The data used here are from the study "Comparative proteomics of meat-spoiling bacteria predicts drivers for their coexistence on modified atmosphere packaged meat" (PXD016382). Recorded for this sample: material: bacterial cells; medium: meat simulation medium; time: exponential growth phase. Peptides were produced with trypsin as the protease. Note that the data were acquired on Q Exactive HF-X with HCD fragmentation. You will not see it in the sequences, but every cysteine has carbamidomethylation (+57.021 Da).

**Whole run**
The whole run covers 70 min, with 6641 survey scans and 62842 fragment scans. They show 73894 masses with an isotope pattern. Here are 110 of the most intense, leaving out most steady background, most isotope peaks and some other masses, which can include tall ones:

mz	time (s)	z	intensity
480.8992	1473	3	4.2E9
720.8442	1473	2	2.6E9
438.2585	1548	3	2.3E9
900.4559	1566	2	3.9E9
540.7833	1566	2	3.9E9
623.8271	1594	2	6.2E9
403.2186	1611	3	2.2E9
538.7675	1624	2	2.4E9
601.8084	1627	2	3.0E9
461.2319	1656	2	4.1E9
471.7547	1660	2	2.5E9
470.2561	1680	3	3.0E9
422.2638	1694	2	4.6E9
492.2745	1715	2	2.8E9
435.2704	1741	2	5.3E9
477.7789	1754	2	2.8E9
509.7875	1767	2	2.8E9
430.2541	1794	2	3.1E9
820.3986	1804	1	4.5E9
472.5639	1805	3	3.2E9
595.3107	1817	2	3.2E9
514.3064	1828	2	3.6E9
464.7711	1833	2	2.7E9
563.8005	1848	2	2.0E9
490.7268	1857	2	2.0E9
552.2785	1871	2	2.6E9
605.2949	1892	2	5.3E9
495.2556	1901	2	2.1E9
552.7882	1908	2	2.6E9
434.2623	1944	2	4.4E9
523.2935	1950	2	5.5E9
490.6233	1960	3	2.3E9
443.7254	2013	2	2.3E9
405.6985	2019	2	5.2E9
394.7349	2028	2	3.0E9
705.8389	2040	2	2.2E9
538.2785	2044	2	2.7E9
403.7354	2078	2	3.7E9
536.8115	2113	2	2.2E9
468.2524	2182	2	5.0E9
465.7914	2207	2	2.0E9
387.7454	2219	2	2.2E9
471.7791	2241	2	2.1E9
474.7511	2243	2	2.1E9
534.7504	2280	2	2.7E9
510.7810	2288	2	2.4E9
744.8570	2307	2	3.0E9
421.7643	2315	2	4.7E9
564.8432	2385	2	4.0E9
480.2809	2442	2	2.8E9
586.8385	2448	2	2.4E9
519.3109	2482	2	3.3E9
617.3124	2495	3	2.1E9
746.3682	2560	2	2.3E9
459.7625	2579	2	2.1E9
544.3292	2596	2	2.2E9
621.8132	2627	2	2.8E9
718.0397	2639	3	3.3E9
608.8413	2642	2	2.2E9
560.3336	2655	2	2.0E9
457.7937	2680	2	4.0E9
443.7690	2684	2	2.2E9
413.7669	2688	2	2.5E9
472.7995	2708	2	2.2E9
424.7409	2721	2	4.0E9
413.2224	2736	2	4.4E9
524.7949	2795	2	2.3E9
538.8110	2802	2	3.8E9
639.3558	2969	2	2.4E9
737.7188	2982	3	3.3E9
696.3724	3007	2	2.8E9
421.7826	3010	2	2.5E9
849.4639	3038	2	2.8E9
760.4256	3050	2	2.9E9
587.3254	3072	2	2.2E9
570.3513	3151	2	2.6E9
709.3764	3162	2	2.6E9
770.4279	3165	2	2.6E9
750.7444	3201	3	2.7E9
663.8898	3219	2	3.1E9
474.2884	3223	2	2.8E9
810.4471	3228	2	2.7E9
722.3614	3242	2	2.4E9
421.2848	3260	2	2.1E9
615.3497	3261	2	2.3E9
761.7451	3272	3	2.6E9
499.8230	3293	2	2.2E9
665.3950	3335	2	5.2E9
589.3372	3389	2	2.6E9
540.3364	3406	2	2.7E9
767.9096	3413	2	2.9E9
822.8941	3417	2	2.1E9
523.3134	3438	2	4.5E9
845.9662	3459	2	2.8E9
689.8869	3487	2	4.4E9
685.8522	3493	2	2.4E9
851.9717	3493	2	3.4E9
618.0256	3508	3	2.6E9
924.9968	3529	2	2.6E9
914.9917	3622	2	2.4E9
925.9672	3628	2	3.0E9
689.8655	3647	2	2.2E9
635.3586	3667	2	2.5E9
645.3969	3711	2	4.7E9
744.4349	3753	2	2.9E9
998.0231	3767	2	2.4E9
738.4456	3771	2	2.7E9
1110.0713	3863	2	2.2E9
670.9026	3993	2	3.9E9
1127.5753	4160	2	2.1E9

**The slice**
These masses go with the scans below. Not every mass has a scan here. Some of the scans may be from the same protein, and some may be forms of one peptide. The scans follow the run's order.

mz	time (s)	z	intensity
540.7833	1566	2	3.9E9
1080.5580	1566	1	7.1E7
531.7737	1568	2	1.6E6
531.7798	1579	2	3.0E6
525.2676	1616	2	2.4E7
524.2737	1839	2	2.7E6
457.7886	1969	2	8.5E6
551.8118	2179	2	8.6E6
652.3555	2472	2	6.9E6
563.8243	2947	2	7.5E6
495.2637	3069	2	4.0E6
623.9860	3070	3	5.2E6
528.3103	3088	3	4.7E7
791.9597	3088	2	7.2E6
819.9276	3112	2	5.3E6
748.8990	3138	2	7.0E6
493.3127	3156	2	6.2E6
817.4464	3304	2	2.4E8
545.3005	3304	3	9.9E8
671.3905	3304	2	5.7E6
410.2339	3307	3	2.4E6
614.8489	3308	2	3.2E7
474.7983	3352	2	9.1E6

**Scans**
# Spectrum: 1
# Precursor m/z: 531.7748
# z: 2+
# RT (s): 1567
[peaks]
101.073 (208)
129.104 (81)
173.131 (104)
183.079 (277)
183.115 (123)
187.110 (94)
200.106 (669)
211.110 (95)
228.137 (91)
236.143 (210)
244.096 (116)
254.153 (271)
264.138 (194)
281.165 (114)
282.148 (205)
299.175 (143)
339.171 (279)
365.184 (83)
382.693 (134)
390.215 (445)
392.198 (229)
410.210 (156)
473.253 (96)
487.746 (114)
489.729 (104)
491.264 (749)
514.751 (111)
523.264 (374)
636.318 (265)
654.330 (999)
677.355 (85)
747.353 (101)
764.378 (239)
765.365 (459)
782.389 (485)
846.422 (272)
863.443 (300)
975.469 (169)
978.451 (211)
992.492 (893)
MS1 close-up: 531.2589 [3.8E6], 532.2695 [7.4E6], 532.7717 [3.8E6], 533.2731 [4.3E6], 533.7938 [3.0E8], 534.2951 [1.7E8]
What each peak is: -
Plausible peptides: no peptide assigned

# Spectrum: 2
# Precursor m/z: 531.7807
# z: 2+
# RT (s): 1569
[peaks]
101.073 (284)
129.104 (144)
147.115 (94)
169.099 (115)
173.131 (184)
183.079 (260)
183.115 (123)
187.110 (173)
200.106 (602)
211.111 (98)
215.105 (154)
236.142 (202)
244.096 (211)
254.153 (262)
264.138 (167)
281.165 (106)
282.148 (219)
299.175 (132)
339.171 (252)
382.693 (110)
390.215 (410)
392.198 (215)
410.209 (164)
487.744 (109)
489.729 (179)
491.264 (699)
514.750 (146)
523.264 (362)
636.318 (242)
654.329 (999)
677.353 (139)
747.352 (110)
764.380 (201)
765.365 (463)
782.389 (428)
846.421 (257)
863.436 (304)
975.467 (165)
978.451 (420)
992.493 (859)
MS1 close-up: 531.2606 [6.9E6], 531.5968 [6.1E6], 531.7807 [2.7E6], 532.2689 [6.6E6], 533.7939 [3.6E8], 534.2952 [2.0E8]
What each peak is: -
Plausible peptides: unassigned

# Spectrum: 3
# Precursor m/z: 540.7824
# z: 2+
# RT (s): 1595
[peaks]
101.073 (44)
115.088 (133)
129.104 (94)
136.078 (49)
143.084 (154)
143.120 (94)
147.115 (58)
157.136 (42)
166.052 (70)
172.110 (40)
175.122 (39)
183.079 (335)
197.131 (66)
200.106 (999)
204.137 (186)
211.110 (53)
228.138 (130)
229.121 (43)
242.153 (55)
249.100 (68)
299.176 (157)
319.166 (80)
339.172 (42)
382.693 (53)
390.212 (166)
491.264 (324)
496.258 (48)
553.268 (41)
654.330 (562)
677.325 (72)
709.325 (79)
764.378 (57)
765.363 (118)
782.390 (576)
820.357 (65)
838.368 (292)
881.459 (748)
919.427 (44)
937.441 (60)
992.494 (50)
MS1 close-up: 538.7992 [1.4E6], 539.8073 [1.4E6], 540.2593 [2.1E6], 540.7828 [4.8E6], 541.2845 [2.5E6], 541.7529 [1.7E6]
What each peak is: 175.122 = y1 +R, 390.212 = y4 +GTG, 491.264 = y5 +T, 654.330 = y6 +Y, 782.390 = y7 +Q, 881.459 = y8 +V, 200.106 = b2 +AQ, 299.176 = b3 +V, 764.378 = y7-H2O, 765.363 = y7-NH3, 382.693 = y7-H2O++, 992.494 = y9-NH3, 496.258 = y9-H2O++, 183.079 = b2-NH3, 172.110 = a2, 228.138 = int. QV, 101.073 = immonium Q, 136.078 = immonium Y
Plausible peptides:
* AQVQYTGTGR	99%
From: Small ribosomal subunit protein uS9 (rpsI, A0AAW9JXT7)

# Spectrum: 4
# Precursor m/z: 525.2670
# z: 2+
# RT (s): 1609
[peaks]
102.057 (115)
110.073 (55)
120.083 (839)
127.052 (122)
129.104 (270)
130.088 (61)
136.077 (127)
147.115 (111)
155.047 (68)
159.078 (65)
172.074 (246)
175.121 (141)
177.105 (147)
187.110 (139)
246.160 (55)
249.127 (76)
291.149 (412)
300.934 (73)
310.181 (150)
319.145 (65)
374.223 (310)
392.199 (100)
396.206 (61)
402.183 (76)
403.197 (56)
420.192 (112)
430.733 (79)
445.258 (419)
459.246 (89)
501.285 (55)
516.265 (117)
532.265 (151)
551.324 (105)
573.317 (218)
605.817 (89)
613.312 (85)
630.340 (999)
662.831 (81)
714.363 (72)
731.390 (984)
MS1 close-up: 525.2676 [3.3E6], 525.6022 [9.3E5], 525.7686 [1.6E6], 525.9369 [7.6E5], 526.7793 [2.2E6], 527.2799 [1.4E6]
What each peak is: 175.121 = y1 +R, 246.160 = y2 +A, 374.223 = y4 +GA, 445.258 = y5 +A, 573.317 = y6 +Q, 630.340 = y7 +G, 731.390 = y8 +T, 172.074 = b3 +GGG, 319.145 = b4 +F, 420.192 = b5 +T, 613.312 = y7-NH3, 714.363 = y8-NH3, 430.733 = y9-H2O++, 402.183 = b5-H2O, 291.149 = a4, 392.199 = a5, 516.265 = p-H2O++, 159.078 = int. TG, 249.127 = int. FT, 120.083 = immonium F
Plausible peptides:
* GGGFTGQAGAAR	99%
From: Small ribosomal subunit protein uS9 (rpsI, A0AAW9JXT7)

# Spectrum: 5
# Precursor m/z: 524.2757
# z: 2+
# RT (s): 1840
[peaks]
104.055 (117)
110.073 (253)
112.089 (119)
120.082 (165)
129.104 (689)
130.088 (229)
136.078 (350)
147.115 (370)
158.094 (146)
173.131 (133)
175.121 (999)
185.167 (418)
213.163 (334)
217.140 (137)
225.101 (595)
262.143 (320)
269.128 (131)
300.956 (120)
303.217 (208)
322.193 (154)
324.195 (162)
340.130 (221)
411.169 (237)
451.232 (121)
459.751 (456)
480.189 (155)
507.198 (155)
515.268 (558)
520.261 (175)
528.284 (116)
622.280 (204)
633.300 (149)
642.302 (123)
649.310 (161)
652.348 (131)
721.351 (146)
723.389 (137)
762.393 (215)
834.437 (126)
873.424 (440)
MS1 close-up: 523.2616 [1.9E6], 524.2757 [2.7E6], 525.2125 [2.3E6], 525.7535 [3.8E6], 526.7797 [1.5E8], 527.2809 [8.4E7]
What each peak is: 175.121 = y1 +R, 520.261 = y4 +MVD, 649.310 = y5 +E, 762.393 = y6 +I, 459.751 = y7++ +R, 528.284 = b4, 873.424 = b7 +MVD, 158.094 = y1-NH3, 451.232 = y7-NH3++, 269.128 = b2-NH3, 642.302 = b5-NH3, 515.268 = p-H2O++, 104.055 = immonium M, 112.089 = immonium R-NH3
Plausible peptides:
* ERIEMVDR	99%
From: SNF2 helicase associated domain-containing protein (RAK27_05720, A0AAW9JRB4)

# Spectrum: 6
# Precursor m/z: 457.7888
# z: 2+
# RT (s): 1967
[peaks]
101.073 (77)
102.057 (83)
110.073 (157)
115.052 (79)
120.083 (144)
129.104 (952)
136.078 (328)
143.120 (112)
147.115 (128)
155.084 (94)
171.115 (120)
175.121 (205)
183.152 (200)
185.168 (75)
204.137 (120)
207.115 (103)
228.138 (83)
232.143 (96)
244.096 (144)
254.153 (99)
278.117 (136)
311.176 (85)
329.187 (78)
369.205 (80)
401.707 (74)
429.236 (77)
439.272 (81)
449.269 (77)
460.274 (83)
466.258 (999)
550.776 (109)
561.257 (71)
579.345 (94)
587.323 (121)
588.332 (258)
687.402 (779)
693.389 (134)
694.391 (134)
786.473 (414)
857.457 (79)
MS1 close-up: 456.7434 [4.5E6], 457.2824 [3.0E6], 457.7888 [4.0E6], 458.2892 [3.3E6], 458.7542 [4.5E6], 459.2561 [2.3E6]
What each peak is: 175.121 = y1 +R, 460.274 = y3 +VW, 588.332 = y4 +Q, 687.402 = y5 +V, 786.473 = y6 +V, 101.073 = immonium Q
Plausible peptides:
* KVVQVWR	99%
From: SNF2 helicase associated domain-containing protein (RAK27_05720, A0AAW9JRB4)

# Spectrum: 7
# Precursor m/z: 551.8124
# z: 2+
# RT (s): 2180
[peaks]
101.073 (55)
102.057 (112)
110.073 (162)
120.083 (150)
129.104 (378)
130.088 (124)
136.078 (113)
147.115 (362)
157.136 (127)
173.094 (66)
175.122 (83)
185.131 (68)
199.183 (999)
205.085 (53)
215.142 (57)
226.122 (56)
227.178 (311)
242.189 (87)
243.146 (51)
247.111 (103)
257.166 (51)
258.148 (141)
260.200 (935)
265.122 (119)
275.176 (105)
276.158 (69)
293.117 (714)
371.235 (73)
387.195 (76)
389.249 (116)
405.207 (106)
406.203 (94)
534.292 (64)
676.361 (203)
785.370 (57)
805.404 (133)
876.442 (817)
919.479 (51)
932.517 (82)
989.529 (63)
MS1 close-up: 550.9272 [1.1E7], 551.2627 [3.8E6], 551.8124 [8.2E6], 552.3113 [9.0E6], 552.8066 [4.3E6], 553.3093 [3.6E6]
What each peak is: 147.115 = y1 +K, 276.158 = y2 +E, 405.207 = y3 +E, 676.361 = y6 +GTI, 805.404 = y7 +E, 876.442 = y8 +A, 989.529 = y9 +I, 227.178 = b2 +LI, 129.104 = y1-H2O, 130.088 = y1-NH3, 258.148 = y2-H2O, 387.195 = y3-H2O, 199.183 = a2, 157.136 = int. IA-CO, 185.131 = int. IA, 215.142 = int. TI, 102.057 = immonium E
Plausible peptides:
* LIAEGTIEEK	99%
From: SNF2 helicase associated domain-containing protein (RAK27_05720, A0AAW9JRB4)

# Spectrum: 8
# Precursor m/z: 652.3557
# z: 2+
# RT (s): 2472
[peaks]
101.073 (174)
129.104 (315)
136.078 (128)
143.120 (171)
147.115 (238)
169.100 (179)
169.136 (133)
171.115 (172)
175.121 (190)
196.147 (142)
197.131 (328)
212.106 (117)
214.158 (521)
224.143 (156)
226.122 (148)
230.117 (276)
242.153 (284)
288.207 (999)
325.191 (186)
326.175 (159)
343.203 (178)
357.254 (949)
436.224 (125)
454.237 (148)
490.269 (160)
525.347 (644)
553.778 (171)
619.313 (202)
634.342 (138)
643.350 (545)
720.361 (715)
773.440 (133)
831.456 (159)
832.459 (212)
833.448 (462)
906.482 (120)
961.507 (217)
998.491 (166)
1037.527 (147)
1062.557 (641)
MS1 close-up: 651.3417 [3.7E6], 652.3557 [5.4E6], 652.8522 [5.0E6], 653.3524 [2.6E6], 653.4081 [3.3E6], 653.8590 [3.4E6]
What each peak is: 175.121 = y1 +R, 288.207 = y2 +I, 490.269 = y4 +SD, 619.313 = y5 +E, 720.361 = y6 +T, 833.448 = y7 +L, 961.507 = y8 +Q, 1062.557 = y9 +T, 242.153 = b2 +QL, 343.203 = b3 +T, 224.143 = b2-H2O, 325.191 = b3-H2O, 326.175 = b3-NH3, 454.237 = b4-NH3, 998.491 = b9-H2O, 101.073 = a1, 214.158 = a2, 643.350 = p-H2O++, 212.106 = int. TQ-H2O, 230.117 = int. TQ
Plausible peptides:
* QLTQLTESDIR	99%
From: SNF2 helicase associated domain-containing protein (RAK27_05720, A0AAW9JRB4)

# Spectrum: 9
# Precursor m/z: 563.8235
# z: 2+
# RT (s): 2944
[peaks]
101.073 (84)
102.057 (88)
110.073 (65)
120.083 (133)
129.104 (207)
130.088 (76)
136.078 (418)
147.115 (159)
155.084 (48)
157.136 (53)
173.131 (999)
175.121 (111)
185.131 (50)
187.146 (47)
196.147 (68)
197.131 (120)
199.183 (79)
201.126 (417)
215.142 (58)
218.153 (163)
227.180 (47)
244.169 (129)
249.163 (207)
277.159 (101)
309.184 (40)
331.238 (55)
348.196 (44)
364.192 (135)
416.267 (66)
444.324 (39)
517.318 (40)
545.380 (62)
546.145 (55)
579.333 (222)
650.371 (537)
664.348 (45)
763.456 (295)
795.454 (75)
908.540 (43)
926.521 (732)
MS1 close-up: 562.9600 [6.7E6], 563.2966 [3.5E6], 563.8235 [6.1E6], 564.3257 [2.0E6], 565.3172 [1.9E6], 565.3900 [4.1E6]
What each peak is: 175.121 = y1 +R, 416.267 = y3 +LQ, 579.333 = y4 +Y, 650.371 = y5 +A, 763.456 = y6 +L, 926.521 = y7 +Y, 201.126 = b2 +TV, 364.192 = b3 +Y, 173.131 = a2, 157.136 = int. LA-CO, 185.131 = int. LA, 249.163 = int. YL-CO, 277.159 = int. YL, 348.196 = int. YLA, 101.073 = immonium Q, 136.078 = immonium Y
Plausible peptides:
* TVYLAYLQR	99%
From: SNF2 helicase associated domain-containing protein (RAK27_05720, A0AAW9JRB4)

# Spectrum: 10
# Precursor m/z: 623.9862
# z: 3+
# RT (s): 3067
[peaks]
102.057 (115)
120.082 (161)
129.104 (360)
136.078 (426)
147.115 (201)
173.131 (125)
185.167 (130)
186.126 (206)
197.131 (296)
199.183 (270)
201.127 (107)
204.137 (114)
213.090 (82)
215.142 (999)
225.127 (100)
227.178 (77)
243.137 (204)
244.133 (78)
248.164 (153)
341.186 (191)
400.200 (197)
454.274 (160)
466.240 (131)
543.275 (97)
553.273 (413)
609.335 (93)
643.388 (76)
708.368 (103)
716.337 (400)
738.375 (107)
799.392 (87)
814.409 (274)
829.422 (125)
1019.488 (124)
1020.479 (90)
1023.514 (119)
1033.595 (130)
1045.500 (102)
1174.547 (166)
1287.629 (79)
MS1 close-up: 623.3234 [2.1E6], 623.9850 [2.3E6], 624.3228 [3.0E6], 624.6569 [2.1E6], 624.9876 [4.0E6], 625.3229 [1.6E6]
What each peak is: 147.115 = y1 +K, 248.164 = y2 +T, 466.240 = y4 +SM, 553.273 = y5 +S, 716.337 = y6 +Y, 829.422 = y7 +L, 1045.500 = y9 +TD, 1174.547 = y10 +E, 1287.629 = y11 +I, 708.368 = y12++ +K, 814.409 = y14++ +PD, 543.275 = y14+++, 243.137 = b2 +EL, 129.104 = y1-H2O, 225.127 = b2-H2O, 1023.514 = b9-H2O, 102.057 = a1, 215.142 = a2, 213.090 = int. PD, 244.133 = int. DK, 341.186 = int. PDK, 454.274 = int. LPDK, 136.078 = immonium Y
Plausible peptides:
* ELPDKIETDLYSSMTK	99%
From: SNF2 helicase associated domain-containing protein (RAK27_05720, A0AAW9JRB4)

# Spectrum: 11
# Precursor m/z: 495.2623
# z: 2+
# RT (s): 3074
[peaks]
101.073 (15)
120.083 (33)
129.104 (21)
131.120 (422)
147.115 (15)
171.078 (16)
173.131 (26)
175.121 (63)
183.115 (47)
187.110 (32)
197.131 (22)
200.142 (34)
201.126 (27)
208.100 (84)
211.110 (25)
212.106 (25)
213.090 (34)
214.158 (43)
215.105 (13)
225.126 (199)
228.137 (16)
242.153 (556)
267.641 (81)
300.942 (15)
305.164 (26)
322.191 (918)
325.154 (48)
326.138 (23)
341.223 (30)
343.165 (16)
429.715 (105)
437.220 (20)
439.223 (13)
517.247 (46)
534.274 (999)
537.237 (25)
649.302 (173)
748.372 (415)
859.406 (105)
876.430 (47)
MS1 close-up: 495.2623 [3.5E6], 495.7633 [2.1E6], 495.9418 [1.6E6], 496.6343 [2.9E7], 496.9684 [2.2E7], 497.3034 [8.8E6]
What each peak is: 175.121 = y1 +R, 322.191 = y2 +F, 437.220 = y3 +D, 534.274 = y4 +P, 267.641 = y4++, 649.302 = y5 +D, 325.154 = y5++, 748.372 = y6 +V, 876.430 = y7 +Q, 242.153 = b2 +LQ, 341.223 = b3 +V, 305.164 = y2-NH3, 517.247 = y4-NH3, 859.406 = y7-NH3, 429.715 = y7-H2O++, 225.126 = b2-NH3, 439.223 = b4-NH3, 214.158 = a2, 187.110 = int. VD-CO, 200.142 = int. QV-CO, 213.090 = int. DP, 215.105 = int. VD, 228.137 = int. QV, 343.165 = int. QVD, 101.073 = immonium Q, 120.083 = immonium F
Plausible peptides:
* LQVDPDFR	99%
From: Small ribosomal subunit protein uS9 (rpsI, A0AAW9JXT7)

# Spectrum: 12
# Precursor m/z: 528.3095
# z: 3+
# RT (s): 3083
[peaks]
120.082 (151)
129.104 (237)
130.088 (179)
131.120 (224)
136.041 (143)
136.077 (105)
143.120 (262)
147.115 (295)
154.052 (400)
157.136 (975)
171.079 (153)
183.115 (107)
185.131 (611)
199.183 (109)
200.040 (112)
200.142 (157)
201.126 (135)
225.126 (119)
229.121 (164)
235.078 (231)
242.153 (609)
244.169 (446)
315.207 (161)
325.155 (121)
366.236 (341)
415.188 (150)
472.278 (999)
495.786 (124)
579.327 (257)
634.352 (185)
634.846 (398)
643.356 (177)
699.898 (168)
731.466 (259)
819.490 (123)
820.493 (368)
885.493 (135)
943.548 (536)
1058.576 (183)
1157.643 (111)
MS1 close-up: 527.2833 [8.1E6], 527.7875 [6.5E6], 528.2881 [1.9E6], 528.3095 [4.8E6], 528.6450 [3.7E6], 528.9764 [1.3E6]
What each peak is: 147.115 = y1 +K, 731.466 = y6, 366.236 = y6++, 943.548 = y8 +PD, 472.278 = y8++, 1058.576 = y9 +D, 1157.643 = y10 +V, 579.327 = y10++, 643.356 = y11++ +Q, 699.898 = y12++ +L, 185.131 = b2 +AL, 129.104 = y1-H2O, 130.088 = y1-NH3, 634.352 = y11-H2O++, 634.846 = y11-NH3++, 157.136 = a2, 242.153 = int. LQ, 120.082 = immonium F
Plausible peptides:
* ALLQVDPDFRAPLK	98%
From: Small ribosomal subunit protein uS9 (rpsI, A0AAW9JXT7)

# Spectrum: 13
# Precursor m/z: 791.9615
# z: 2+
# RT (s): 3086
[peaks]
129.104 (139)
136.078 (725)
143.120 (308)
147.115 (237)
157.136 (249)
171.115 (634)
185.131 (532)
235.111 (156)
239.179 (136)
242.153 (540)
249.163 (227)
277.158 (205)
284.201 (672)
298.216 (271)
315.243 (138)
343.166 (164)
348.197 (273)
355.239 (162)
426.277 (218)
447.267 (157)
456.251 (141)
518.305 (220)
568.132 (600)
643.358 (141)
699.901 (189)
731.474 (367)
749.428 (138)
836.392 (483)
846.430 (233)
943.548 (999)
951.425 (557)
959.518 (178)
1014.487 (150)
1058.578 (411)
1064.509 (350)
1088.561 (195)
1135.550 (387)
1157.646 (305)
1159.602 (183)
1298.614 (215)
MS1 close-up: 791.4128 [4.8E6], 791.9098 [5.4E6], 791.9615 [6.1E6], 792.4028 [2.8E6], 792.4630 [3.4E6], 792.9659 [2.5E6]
The same neutral mass as scan 12, at another charge and at about the same time. Shared peaks include scan 12's b2, y1, y8, y9, y10, y11++ and y12++.
What each peak is: 147.115 = y1 +K, 943.548 = y8, 1058.578 = y9 +D, 1157.646 = y10 +V, 643.358 = y11++ +Q, 699.901 = y12++ +L, 185.131 = b2 +AL, 298.216 = b3 +L, 426.277 = b4 +Q, 129.104 = y1-H2O, 157.136 = a2, 343.166 = int. QVD, 355.239 = int. LLQ, 456.251 = int. LQVD
Plausible peptides:
* ALLQVDPDFRAPLK	90%
From: Small ribosomal subunit protein uS9 (rpsI, A0AAW9JXT7)
Apparently also in the isolation window: ASYTAEIDLNDLEK/2 at m/z 791.40, with 846.430 = y7, 959.518 = y8, 1088.561 = y9, 1159.602 = y10

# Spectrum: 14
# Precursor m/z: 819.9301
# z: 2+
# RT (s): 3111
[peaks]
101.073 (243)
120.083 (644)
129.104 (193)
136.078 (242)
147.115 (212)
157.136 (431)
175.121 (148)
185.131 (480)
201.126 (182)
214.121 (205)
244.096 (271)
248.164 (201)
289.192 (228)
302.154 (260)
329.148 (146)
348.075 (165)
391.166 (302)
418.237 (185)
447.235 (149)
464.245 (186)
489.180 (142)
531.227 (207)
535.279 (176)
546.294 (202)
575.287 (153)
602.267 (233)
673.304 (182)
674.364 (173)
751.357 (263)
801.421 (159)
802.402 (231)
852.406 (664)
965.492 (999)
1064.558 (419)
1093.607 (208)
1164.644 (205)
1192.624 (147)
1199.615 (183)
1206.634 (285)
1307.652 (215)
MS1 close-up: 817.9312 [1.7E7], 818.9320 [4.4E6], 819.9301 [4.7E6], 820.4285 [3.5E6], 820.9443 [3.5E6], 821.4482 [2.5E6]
What each peak is: 147.115 = y1 +K, 248.164 = y2 +T, 464.245 = y4 +TD, 535.279 = y5 +A, 751.357 = y7 +SE, 852.406 = y8 +T, 965.492 = y9 +I, 1064.558 = y10 +V, 1192.624 = y11 +Q, 1307.652 = y12 +D, 185.131 = b2 +AL, 575.287 = b5 +FDQ, 674.364 = b6 +V, 129.104 = y1-H2O, 157.136 = a2, 244.096 = int. DQ, 391.166 = int. FDQ, 101.073 = immonium Q, 120.083 = immonium F
Plausible peptides:
* ALFDQVITSEATDTK	99%
From: SNF2 helicase associated domain-containing protein (RAK27_05720, A0AAW9JRB4)

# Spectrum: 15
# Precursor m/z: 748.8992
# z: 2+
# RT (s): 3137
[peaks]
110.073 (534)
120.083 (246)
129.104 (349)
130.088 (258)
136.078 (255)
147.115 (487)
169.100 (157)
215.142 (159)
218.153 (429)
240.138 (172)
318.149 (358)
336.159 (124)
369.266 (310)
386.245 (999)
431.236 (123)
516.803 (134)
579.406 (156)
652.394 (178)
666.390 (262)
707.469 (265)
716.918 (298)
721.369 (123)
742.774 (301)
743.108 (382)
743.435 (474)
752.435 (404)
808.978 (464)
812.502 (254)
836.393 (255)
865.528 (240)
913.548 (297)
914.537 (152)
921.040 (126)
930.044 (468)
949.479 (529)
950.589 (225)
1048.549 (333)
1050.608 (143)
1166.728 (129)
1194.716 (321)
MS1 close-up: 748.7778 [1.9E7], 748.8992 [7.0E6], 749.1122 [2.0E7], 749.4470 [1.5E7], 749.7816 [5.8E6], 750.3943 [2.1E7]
What each peak is: 147.115 = y1 +K, 721.369 = y6, 836.393 = y7 +D, 949.479 = y8 +L, 1048.549 = y9 +V, 336.159 = b3 +FST, 129.104 = y1-H2O, 130.088 = y1-NH3, 318.149 = b3-H2O, 431.236 = b4-H2O, 120.083 = immonium F
Plausible peptides:
* FSTLVLDESQMVK	99%
From: SNF2 helicase associated domain-containing protein (RAK27_05720, A0AAW9JRB4)
Apparently also in the isolation window: RVIPLQVSGPFHTALLEPAAK/3 at m/z 748.78, with 218.153 = y2, 369.266 = b3, 386.245 = y4, 579.406 = b5, 707.469 = b6, 812.502 = y8, 913.548 = y9, 950.589 = b9, 1050.608 = y10, 1194.716 = b11

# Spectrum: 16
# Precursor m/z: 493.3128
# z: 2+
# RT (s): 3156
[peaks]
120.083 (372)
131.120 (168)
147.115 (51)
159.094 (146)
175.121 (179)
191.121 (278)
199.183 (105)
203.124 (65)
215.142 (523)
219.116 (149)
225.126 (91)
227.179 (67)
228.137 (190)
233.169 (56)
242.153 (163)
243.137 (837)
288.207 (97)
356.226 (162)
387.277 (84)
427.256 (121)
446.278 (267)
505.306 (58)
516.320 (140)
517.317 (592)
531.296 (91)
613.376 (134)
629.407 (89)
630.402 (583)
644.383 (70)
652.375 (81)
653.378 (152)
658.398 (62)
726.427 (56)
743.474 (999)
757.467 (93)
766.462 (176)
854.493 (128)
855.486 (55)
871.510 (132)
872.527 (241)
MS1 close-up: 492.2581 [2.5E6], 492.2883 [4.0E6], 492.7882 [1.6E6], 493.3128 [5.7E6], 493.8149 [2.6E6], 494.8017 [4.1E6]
What each peak is: 175.121 = y1 +R, 446.278 = y4 +GLT, 517.317 = y5 +A, 630.402 = y6 +L, 872.527 = y8 +EI, 243.137 = b2 +IE, 356.226 = b3 +I, 613.376 = y6-NH3, 225.126 = b2-H2O, 215.142 = a2, 199.183 = int. IL-CO, 227.179 = int. IL, 242.153 = int. LAG
Plausible peptides:
* IEILAGLTR	99%
From: SNF2 helicase associated domain-containing protein (RAK27_05720, A0AAW9JRB4)

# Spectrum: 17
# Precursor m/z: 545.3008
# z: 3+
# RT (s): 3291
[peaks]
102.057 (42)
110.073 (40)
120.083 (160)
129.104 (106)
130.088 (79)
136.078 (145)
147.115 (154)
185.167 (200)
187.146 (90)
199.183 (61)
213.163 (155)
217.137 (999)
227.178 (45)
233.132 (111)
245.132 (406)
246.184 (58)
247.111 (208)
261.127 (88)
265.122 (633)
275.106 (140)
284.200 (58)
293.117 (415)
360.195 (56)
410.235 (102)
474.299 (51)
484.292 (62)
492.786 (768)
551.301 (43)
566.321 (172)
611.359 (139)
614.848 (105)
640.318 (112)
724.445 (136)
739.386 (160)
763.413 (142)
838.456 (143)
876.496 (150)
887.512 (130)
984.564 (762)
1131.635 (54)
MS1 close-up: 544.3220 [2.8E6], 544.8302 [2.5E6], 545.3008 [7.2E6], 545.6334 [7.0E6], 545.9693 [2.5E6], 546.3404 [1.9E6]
What each peak is: 147.115 = y1 +K, 246.184 = y2 +V, 474.299 = y4 +EV, 611.359 = y5 +H, 724.445 = y6 +L, 887.512 = y7 +Y, 984.564 = y8 +P, 492.786 = y8++, 1131.635 = y9 +F, 566.321 = y9++, 614.848 = y10++ +P, 410.235 = y10+++, 293.117 = b2 +EY, 129.104 = y1-H2O, 130.088 = y1-NH3, 275.106 = b2-H2O, 102.057 = a1, 265.122 = a2, 217.137 = int. PF-CO, 233.132 = int. PY-CO, 245.132 = int. PF, 261.127 = int. PY, 640.318 = int. PYLHE, 739.386 = int. PYLHEV, 110.073 = immonium H, 120.083 = immonium F, 136.078 = immonium Y
Plausible peptides:
* EYIPFPYLHEVVK	99%
From: Small ribosomal subunit protein uS9 (rpsI, A0AAW9JXT7)

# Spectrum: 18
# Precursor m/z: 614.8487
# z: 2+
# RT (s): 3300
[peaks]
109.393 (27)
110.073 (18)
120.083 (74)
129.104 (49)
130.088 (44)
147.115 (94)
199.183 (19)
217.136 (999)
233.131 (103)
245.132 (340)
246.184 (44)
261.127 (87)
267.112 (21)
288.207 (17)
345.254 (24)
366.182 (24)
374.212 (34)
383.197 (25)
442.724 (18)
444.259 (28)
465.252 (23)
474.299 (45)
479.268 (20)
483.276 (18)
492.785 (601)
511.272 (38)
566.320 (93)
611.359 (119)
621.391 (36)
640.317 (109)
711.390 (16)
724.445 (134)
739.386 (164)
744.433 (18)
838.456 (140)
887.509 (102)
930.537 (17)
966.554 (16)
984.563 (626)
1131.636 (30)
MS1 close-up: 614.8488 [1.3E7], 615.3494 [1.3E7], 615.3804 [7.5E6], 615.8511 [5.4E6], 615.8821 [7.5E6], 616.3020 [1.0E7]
Against scan 17, the neutral mass is about 405.20 Da lighter. Recurring here: that scan's y4, y5, y6, y7, y8, y8++, y9 and y9++.
What each peak is: 147.115 = y1 +K, 246.184 = y2 +V, 345.254 = y3 +V, 474.299 = y4 +E, 611.359 = y5 +H, 724.445 = y6 +L, 887.509 = y7 +Y, 444.259 = y7++, 984.563 = y8 +P, 492.785 = y8++, 1131.636 = y9 +F, 566.320 = y9++, 245.132 = b2 +PF, 442.724 = b7++, 129.104 = y1-H2O, 130.088 = y1-NH3, 966.554 = y8-H2O, 217.136 = a2, 233.131 = int. PY-CO, 261.127 = int. PY, 267.112 = int. HE, 366.182 = int. HEV, 374.212 = int. PYL, 465.252 = int. HEVV, 479.268 = int. LHEV, 511.272 = int. PYLH, 640.317 = int. PYLHE, 739.386 = int. PYLHEV, 110.073 = immonium H, 120.083 = immonium F
Plausible peptides:
* PFPYLHEVVK	99%
From: Small ribosomal subunit protein uS9 (rpsI, A0AAW9JXT7)

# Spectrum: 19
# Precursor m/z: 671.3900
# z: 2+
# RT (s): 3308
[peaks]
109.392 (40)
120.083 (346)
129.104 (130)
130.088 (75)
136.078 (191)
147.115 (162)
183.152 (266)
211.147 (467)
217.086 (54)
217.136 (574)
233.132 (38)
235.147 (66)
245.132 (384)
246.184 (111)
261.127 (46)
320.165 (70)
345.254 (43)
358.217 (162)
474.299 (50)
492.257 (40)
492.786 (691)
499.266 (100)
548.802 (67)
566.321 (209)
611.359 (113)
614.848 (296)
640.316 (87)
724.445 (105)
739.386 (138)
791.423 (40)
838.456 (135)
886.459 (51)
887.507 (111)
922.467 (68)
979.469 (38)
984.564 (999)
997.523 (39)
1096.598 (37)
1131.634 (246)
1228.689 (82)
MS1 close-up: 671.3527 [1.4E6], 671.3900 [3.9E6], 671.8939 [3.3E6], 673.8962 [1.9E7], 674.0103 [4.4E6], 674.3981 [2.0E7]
Compared with scan 18, this peptide measures about 113.08 Da heavier. The peaks in common include that scan's y4, y5, y6, y7, y8, y8++, y9 and y9++. Shifted by that mass, divided by the ion's charge: that scan's b2 to 358.217 (b3 here), b7++ to 499.266 (b8++ here).
What each peak is: 147.115 = y1 +K, 246.184 = y2 +V, 345.254 = y3 +V, 474.299 = y4 +E, 611.359 = y5 +H, 724.445 = y6 +L, 887.507 = y7 +Y, 984.564 = y8 +P, 492.786 = y8++, 1131.634 = y9 +F, 566.321 = y9++, 1228.689 = y10 +P, 614.848 = y10++, 211.147 = b2 +IP, 358.217 = b3 +F, 997.523 = b8, 499.266 = b8++, 1096.598 = b9 +V, 548.802 = b9++, 129.104 = y1-H2O, 130.088 = y1-NH3, 183.152 = a2, 217.136 = int. PF-CO, 233.132 = int. PY-CO, 245.132 = int. PF, 261.127 = int. PY, 640.316 = int. PYLHE, 739.386 = int. PYLHEV, 120.083 = immonium F, 136.078 = immonium Y
Plausible peptides:
* IPFPYLHEVVK	99%
From: Small ribosomal subunit protein uS9 (rpsI, A0AAW9JXT7)

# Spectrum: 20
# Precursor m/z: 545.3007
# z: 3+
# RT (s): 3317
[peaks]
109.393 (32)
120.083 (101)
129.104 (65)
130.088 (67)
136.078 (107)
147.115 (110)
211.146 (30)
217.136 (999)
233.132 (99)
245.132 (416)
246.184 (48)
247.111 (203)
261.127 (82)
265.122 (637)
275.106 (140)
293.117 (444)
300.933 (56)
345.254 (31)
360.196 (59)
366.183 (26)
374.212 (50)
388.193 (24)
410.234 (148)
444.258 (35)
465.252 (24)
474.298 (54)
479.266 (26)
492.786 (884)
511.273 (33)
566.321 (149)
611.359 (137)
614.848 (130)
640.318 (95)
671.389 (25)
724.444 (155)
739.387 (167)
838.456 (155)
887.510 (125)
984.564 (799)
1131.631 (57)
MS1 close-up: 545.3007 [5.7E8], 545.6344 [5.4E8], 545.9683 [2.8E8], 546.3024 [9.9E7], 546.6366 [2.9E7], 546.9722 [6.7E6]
The same precursor as scan 17 and at about the same time. Recurring here: that scan's y6, y7, y8, y8++, y9, y9++, y10++ and y10+++.
What each peak is: 147.115 = y1 +K, 246.184 = y2 +V, 345.254 = y3 +V, 474.298 = y4 +E, 611.359 = y5 +H, 724.444 = y6 +L, 887.510 = y7 +Y, 444.258 = y7++, 984.564 = y8 +P, 492.786 = y8++, 1131.631 = y9 +F, 566.321 = y9++, 614.848 = y10++ +P, 410.234 = y10+++, 671.389 = y11++ +I, 293.117 = b2 +EY, 129.104 = y1-H2O, 130.088 = y1-NH3, 275.106 = b2-H2O, 388.193 = b3-H2O, 265.122 = a2, 211.146 = int. IP, 217.136 = int. PF-CO, 233.132 = int. PY-CO, 245.132 = int. PF, 261.127 = int. PY, 366.183 = int. HEV, 374.212 = int. YIP, 465.252 = int. HEVV, 479.266 = int. LHEV, 511.273 = int. PYLH, 640.318 = int. PYLHE, 739.387 = int. PYLHEV, 120.083 = immonium F, 136.078 = immonium Y
Plausible peptides:
* EYIPFPYLHEVVK	99%
From: Small ribosomal subunit protein uS9 (rpsI, A0AAW9JXT7)

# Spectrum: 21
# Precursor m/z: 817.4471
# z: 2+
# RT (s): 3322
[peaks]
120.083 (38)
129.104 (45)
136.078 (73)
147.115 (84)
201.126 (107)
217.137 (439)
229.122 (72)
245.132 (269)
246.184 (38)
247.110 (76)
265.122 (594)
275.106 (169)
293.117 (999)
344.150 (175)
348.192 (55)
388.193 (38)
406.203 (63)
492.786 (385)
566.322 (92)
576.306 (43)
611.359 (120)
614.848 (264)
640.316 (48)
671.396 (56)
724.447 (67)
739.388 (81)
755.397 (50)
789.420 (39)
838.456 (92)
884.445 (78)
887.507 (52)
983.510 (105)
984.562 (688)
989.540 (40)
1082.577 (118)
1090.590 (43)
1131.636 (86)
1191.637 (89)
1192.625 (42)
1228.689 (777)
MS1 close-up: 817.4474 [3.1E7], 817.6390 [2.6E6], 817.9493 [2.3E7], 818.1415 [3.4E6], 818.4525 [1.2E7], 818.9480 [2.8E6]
Same neutral mass as scan 20, at another charge and at about the same time. Recurring here: scan 20's y6, y7, y8, y8++, y9, y9++, y10++ and y11++.
What each peak is: 147.115 = y1 +K, 246.184 = y2 +V, 611.359 = y5 +HEV, 724.447 = y6 +L, 887.507 = y7 +Y, 984.562 = y8 +P, 492.786 = y8++, 1131.636 = y9 +F, 566.322 = y9++, 1228.689 = y10 +P, 614.848 = y10++, 671.396 = y11++ +I, 293.117 = b2 +EY, 406.203 = b3 +I, 129.104 = y1-H2O, 275.106 = b2-H2O, 388.193 = b3-H2O, 265.122 = a2, 201.126 = int. EV-CO, 217.137 = int. PF-CO, 229.122 = int. EV, 245.132 = int. PF, 640.316 = int. PYLHE, 739.388 = int. PYLHEV, 755.397 = int. PFPYLH, 120.083 = immonium F, 136.078 = immonium Y
Plausible peptides:
* EYIPFPYLHEVVK	99%
From: Small ribosomal subunit protein uS9 (rpsI, A0AAW9JXT7)

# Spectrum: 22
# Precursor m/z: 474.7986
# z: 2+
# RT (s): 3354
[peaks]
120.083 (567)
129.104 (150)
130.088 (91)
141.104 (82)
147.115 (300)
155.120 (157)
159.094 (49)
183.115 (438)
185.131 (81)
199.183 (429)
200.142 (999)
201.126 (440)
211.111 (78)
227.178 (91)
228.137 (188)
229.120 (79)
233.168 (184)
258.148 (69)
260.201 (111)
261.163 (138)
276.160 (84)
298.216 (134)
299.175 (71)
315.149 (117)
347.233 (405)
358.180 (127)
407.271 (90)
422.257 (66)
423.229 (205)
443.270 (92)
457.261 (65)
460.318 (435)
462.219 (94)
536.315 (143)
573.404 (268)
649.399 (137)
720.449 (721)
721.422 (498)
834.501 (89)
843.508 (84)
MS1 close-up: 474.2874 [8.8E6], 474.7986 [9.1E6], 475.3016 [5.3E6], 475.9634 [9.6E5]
What each peak is: 147.115 = y1 +K, 260.201 = y2 +L, 347.233 = y3 +S, 460.318 = y4 +I, 573.404 = y5 +L, 229.120 = b2 +EV, 129.104 = y1-H2O, 130.088 = y1-NH3, 211.111 = b2-H2O, 358.180 = b3-H2O, 201.126 = a2, 120.083 = immonium F
Plausible peptides:
* EVFLISLK	99%
From: SNF2 helicase associated domain-containing protein (RAK27_05720, A0AAW9JRB4)
Apparently also in the isolation window: NIALLFEK/2 at m/z 474.29, with 228.137 = b2, 276.160 = y2, 299.175 = b3, 423.229 = y3, 536.315 = y4, 649.399 = y5

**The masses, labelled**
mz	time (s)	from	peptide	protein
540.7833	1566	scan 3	AQVQYTGTGR	rpsI
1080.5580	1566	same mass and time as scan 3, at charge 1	AQVQYTGTGR	rpsI
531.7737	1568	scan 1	unlabelled	-
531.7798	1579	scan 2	unlabelled	-
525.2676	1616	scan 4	GGGFTGQAGAAR	rpsI
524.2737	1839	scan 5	ERIEMVDR	SNF2 helicase associated domain-containing protein (A0AAW9JRB4)
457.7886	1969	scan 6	KVVQVWR	SNF2 helicase associated domain-containing protein (A0AAW9JRB4)
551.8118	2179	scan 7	LIAEGTIEEK	SNF2 helicase associated domain-containing protein (A0AAW9JRB4)
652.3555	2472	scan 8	QLTQLTESDIR	SNF2 helicase associated domain-containing protein (A0AAW9JRB4)
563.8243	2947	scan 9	TVYLAYLQR	SNF2 helicase associated domain-containing protein (A0AAW9JRB4)
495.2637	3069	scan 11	LQVDPDFR	rpsI
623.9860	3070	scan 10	ELPDKIETDLYSSMTK	SNF2 helicase associated domain-containing protein (A0AAW9JRB4)
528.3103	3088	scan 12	ALLQVDPDFRAPLK	rpsI
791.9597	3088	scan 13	ALLQVDPDFRAPLK	rpsI
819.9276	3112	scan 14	ALFDQVITSEATDTK	SNF2 helicase associated domain-containing protein (A0AAW9JRB4)
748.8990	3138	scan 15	FSTLVLDESQMVK	SNF2 helicase associated domain-containing protein (A0AAW9JRB4)
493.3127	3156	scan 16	IEILAGLTR	SNF2 helicase associated domain-containing protein (A0AAW9JRB4)
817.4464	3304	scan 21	EYIPFPYLHEVVK	rpsI
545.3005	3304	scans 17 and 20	EYIPFPYLHEVVK	rpsI
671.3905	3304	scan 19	IPFPYLHEVVK	rpsI
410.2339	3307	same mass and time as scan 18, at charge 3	PFPYLHEVVK	rpsI
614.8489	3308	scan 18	PFPYLHEVVK	rpsI
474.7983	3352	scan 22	EVFLISLK	SNF2 helicase associated domain-containing protein (A0AAW9JRB4)

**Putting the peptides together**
- Scans 3, 4, 11, 12, 13, 17, 18, 19, 20 and 21: 7 peptides of Small ribosomal subunit protein uS9 (rpsI, A0AAW9JXT7). These scans cover residues 2-11, 37-49, 69-80 and 86-99 of its 130 residues.
- Scans 5, 6, 7, 8, 9, 10, 14, 15, 16 and 22: 10 peptides of SNF2 helicase associated domain-containing protein (RAK27_05720, A0AAW9JRB4). These scans cover residues 739-751, 829-844, 848-856, 874-882, 956-963, 970-977, 1017-1033 and 1043-1068 of its 1075 residues.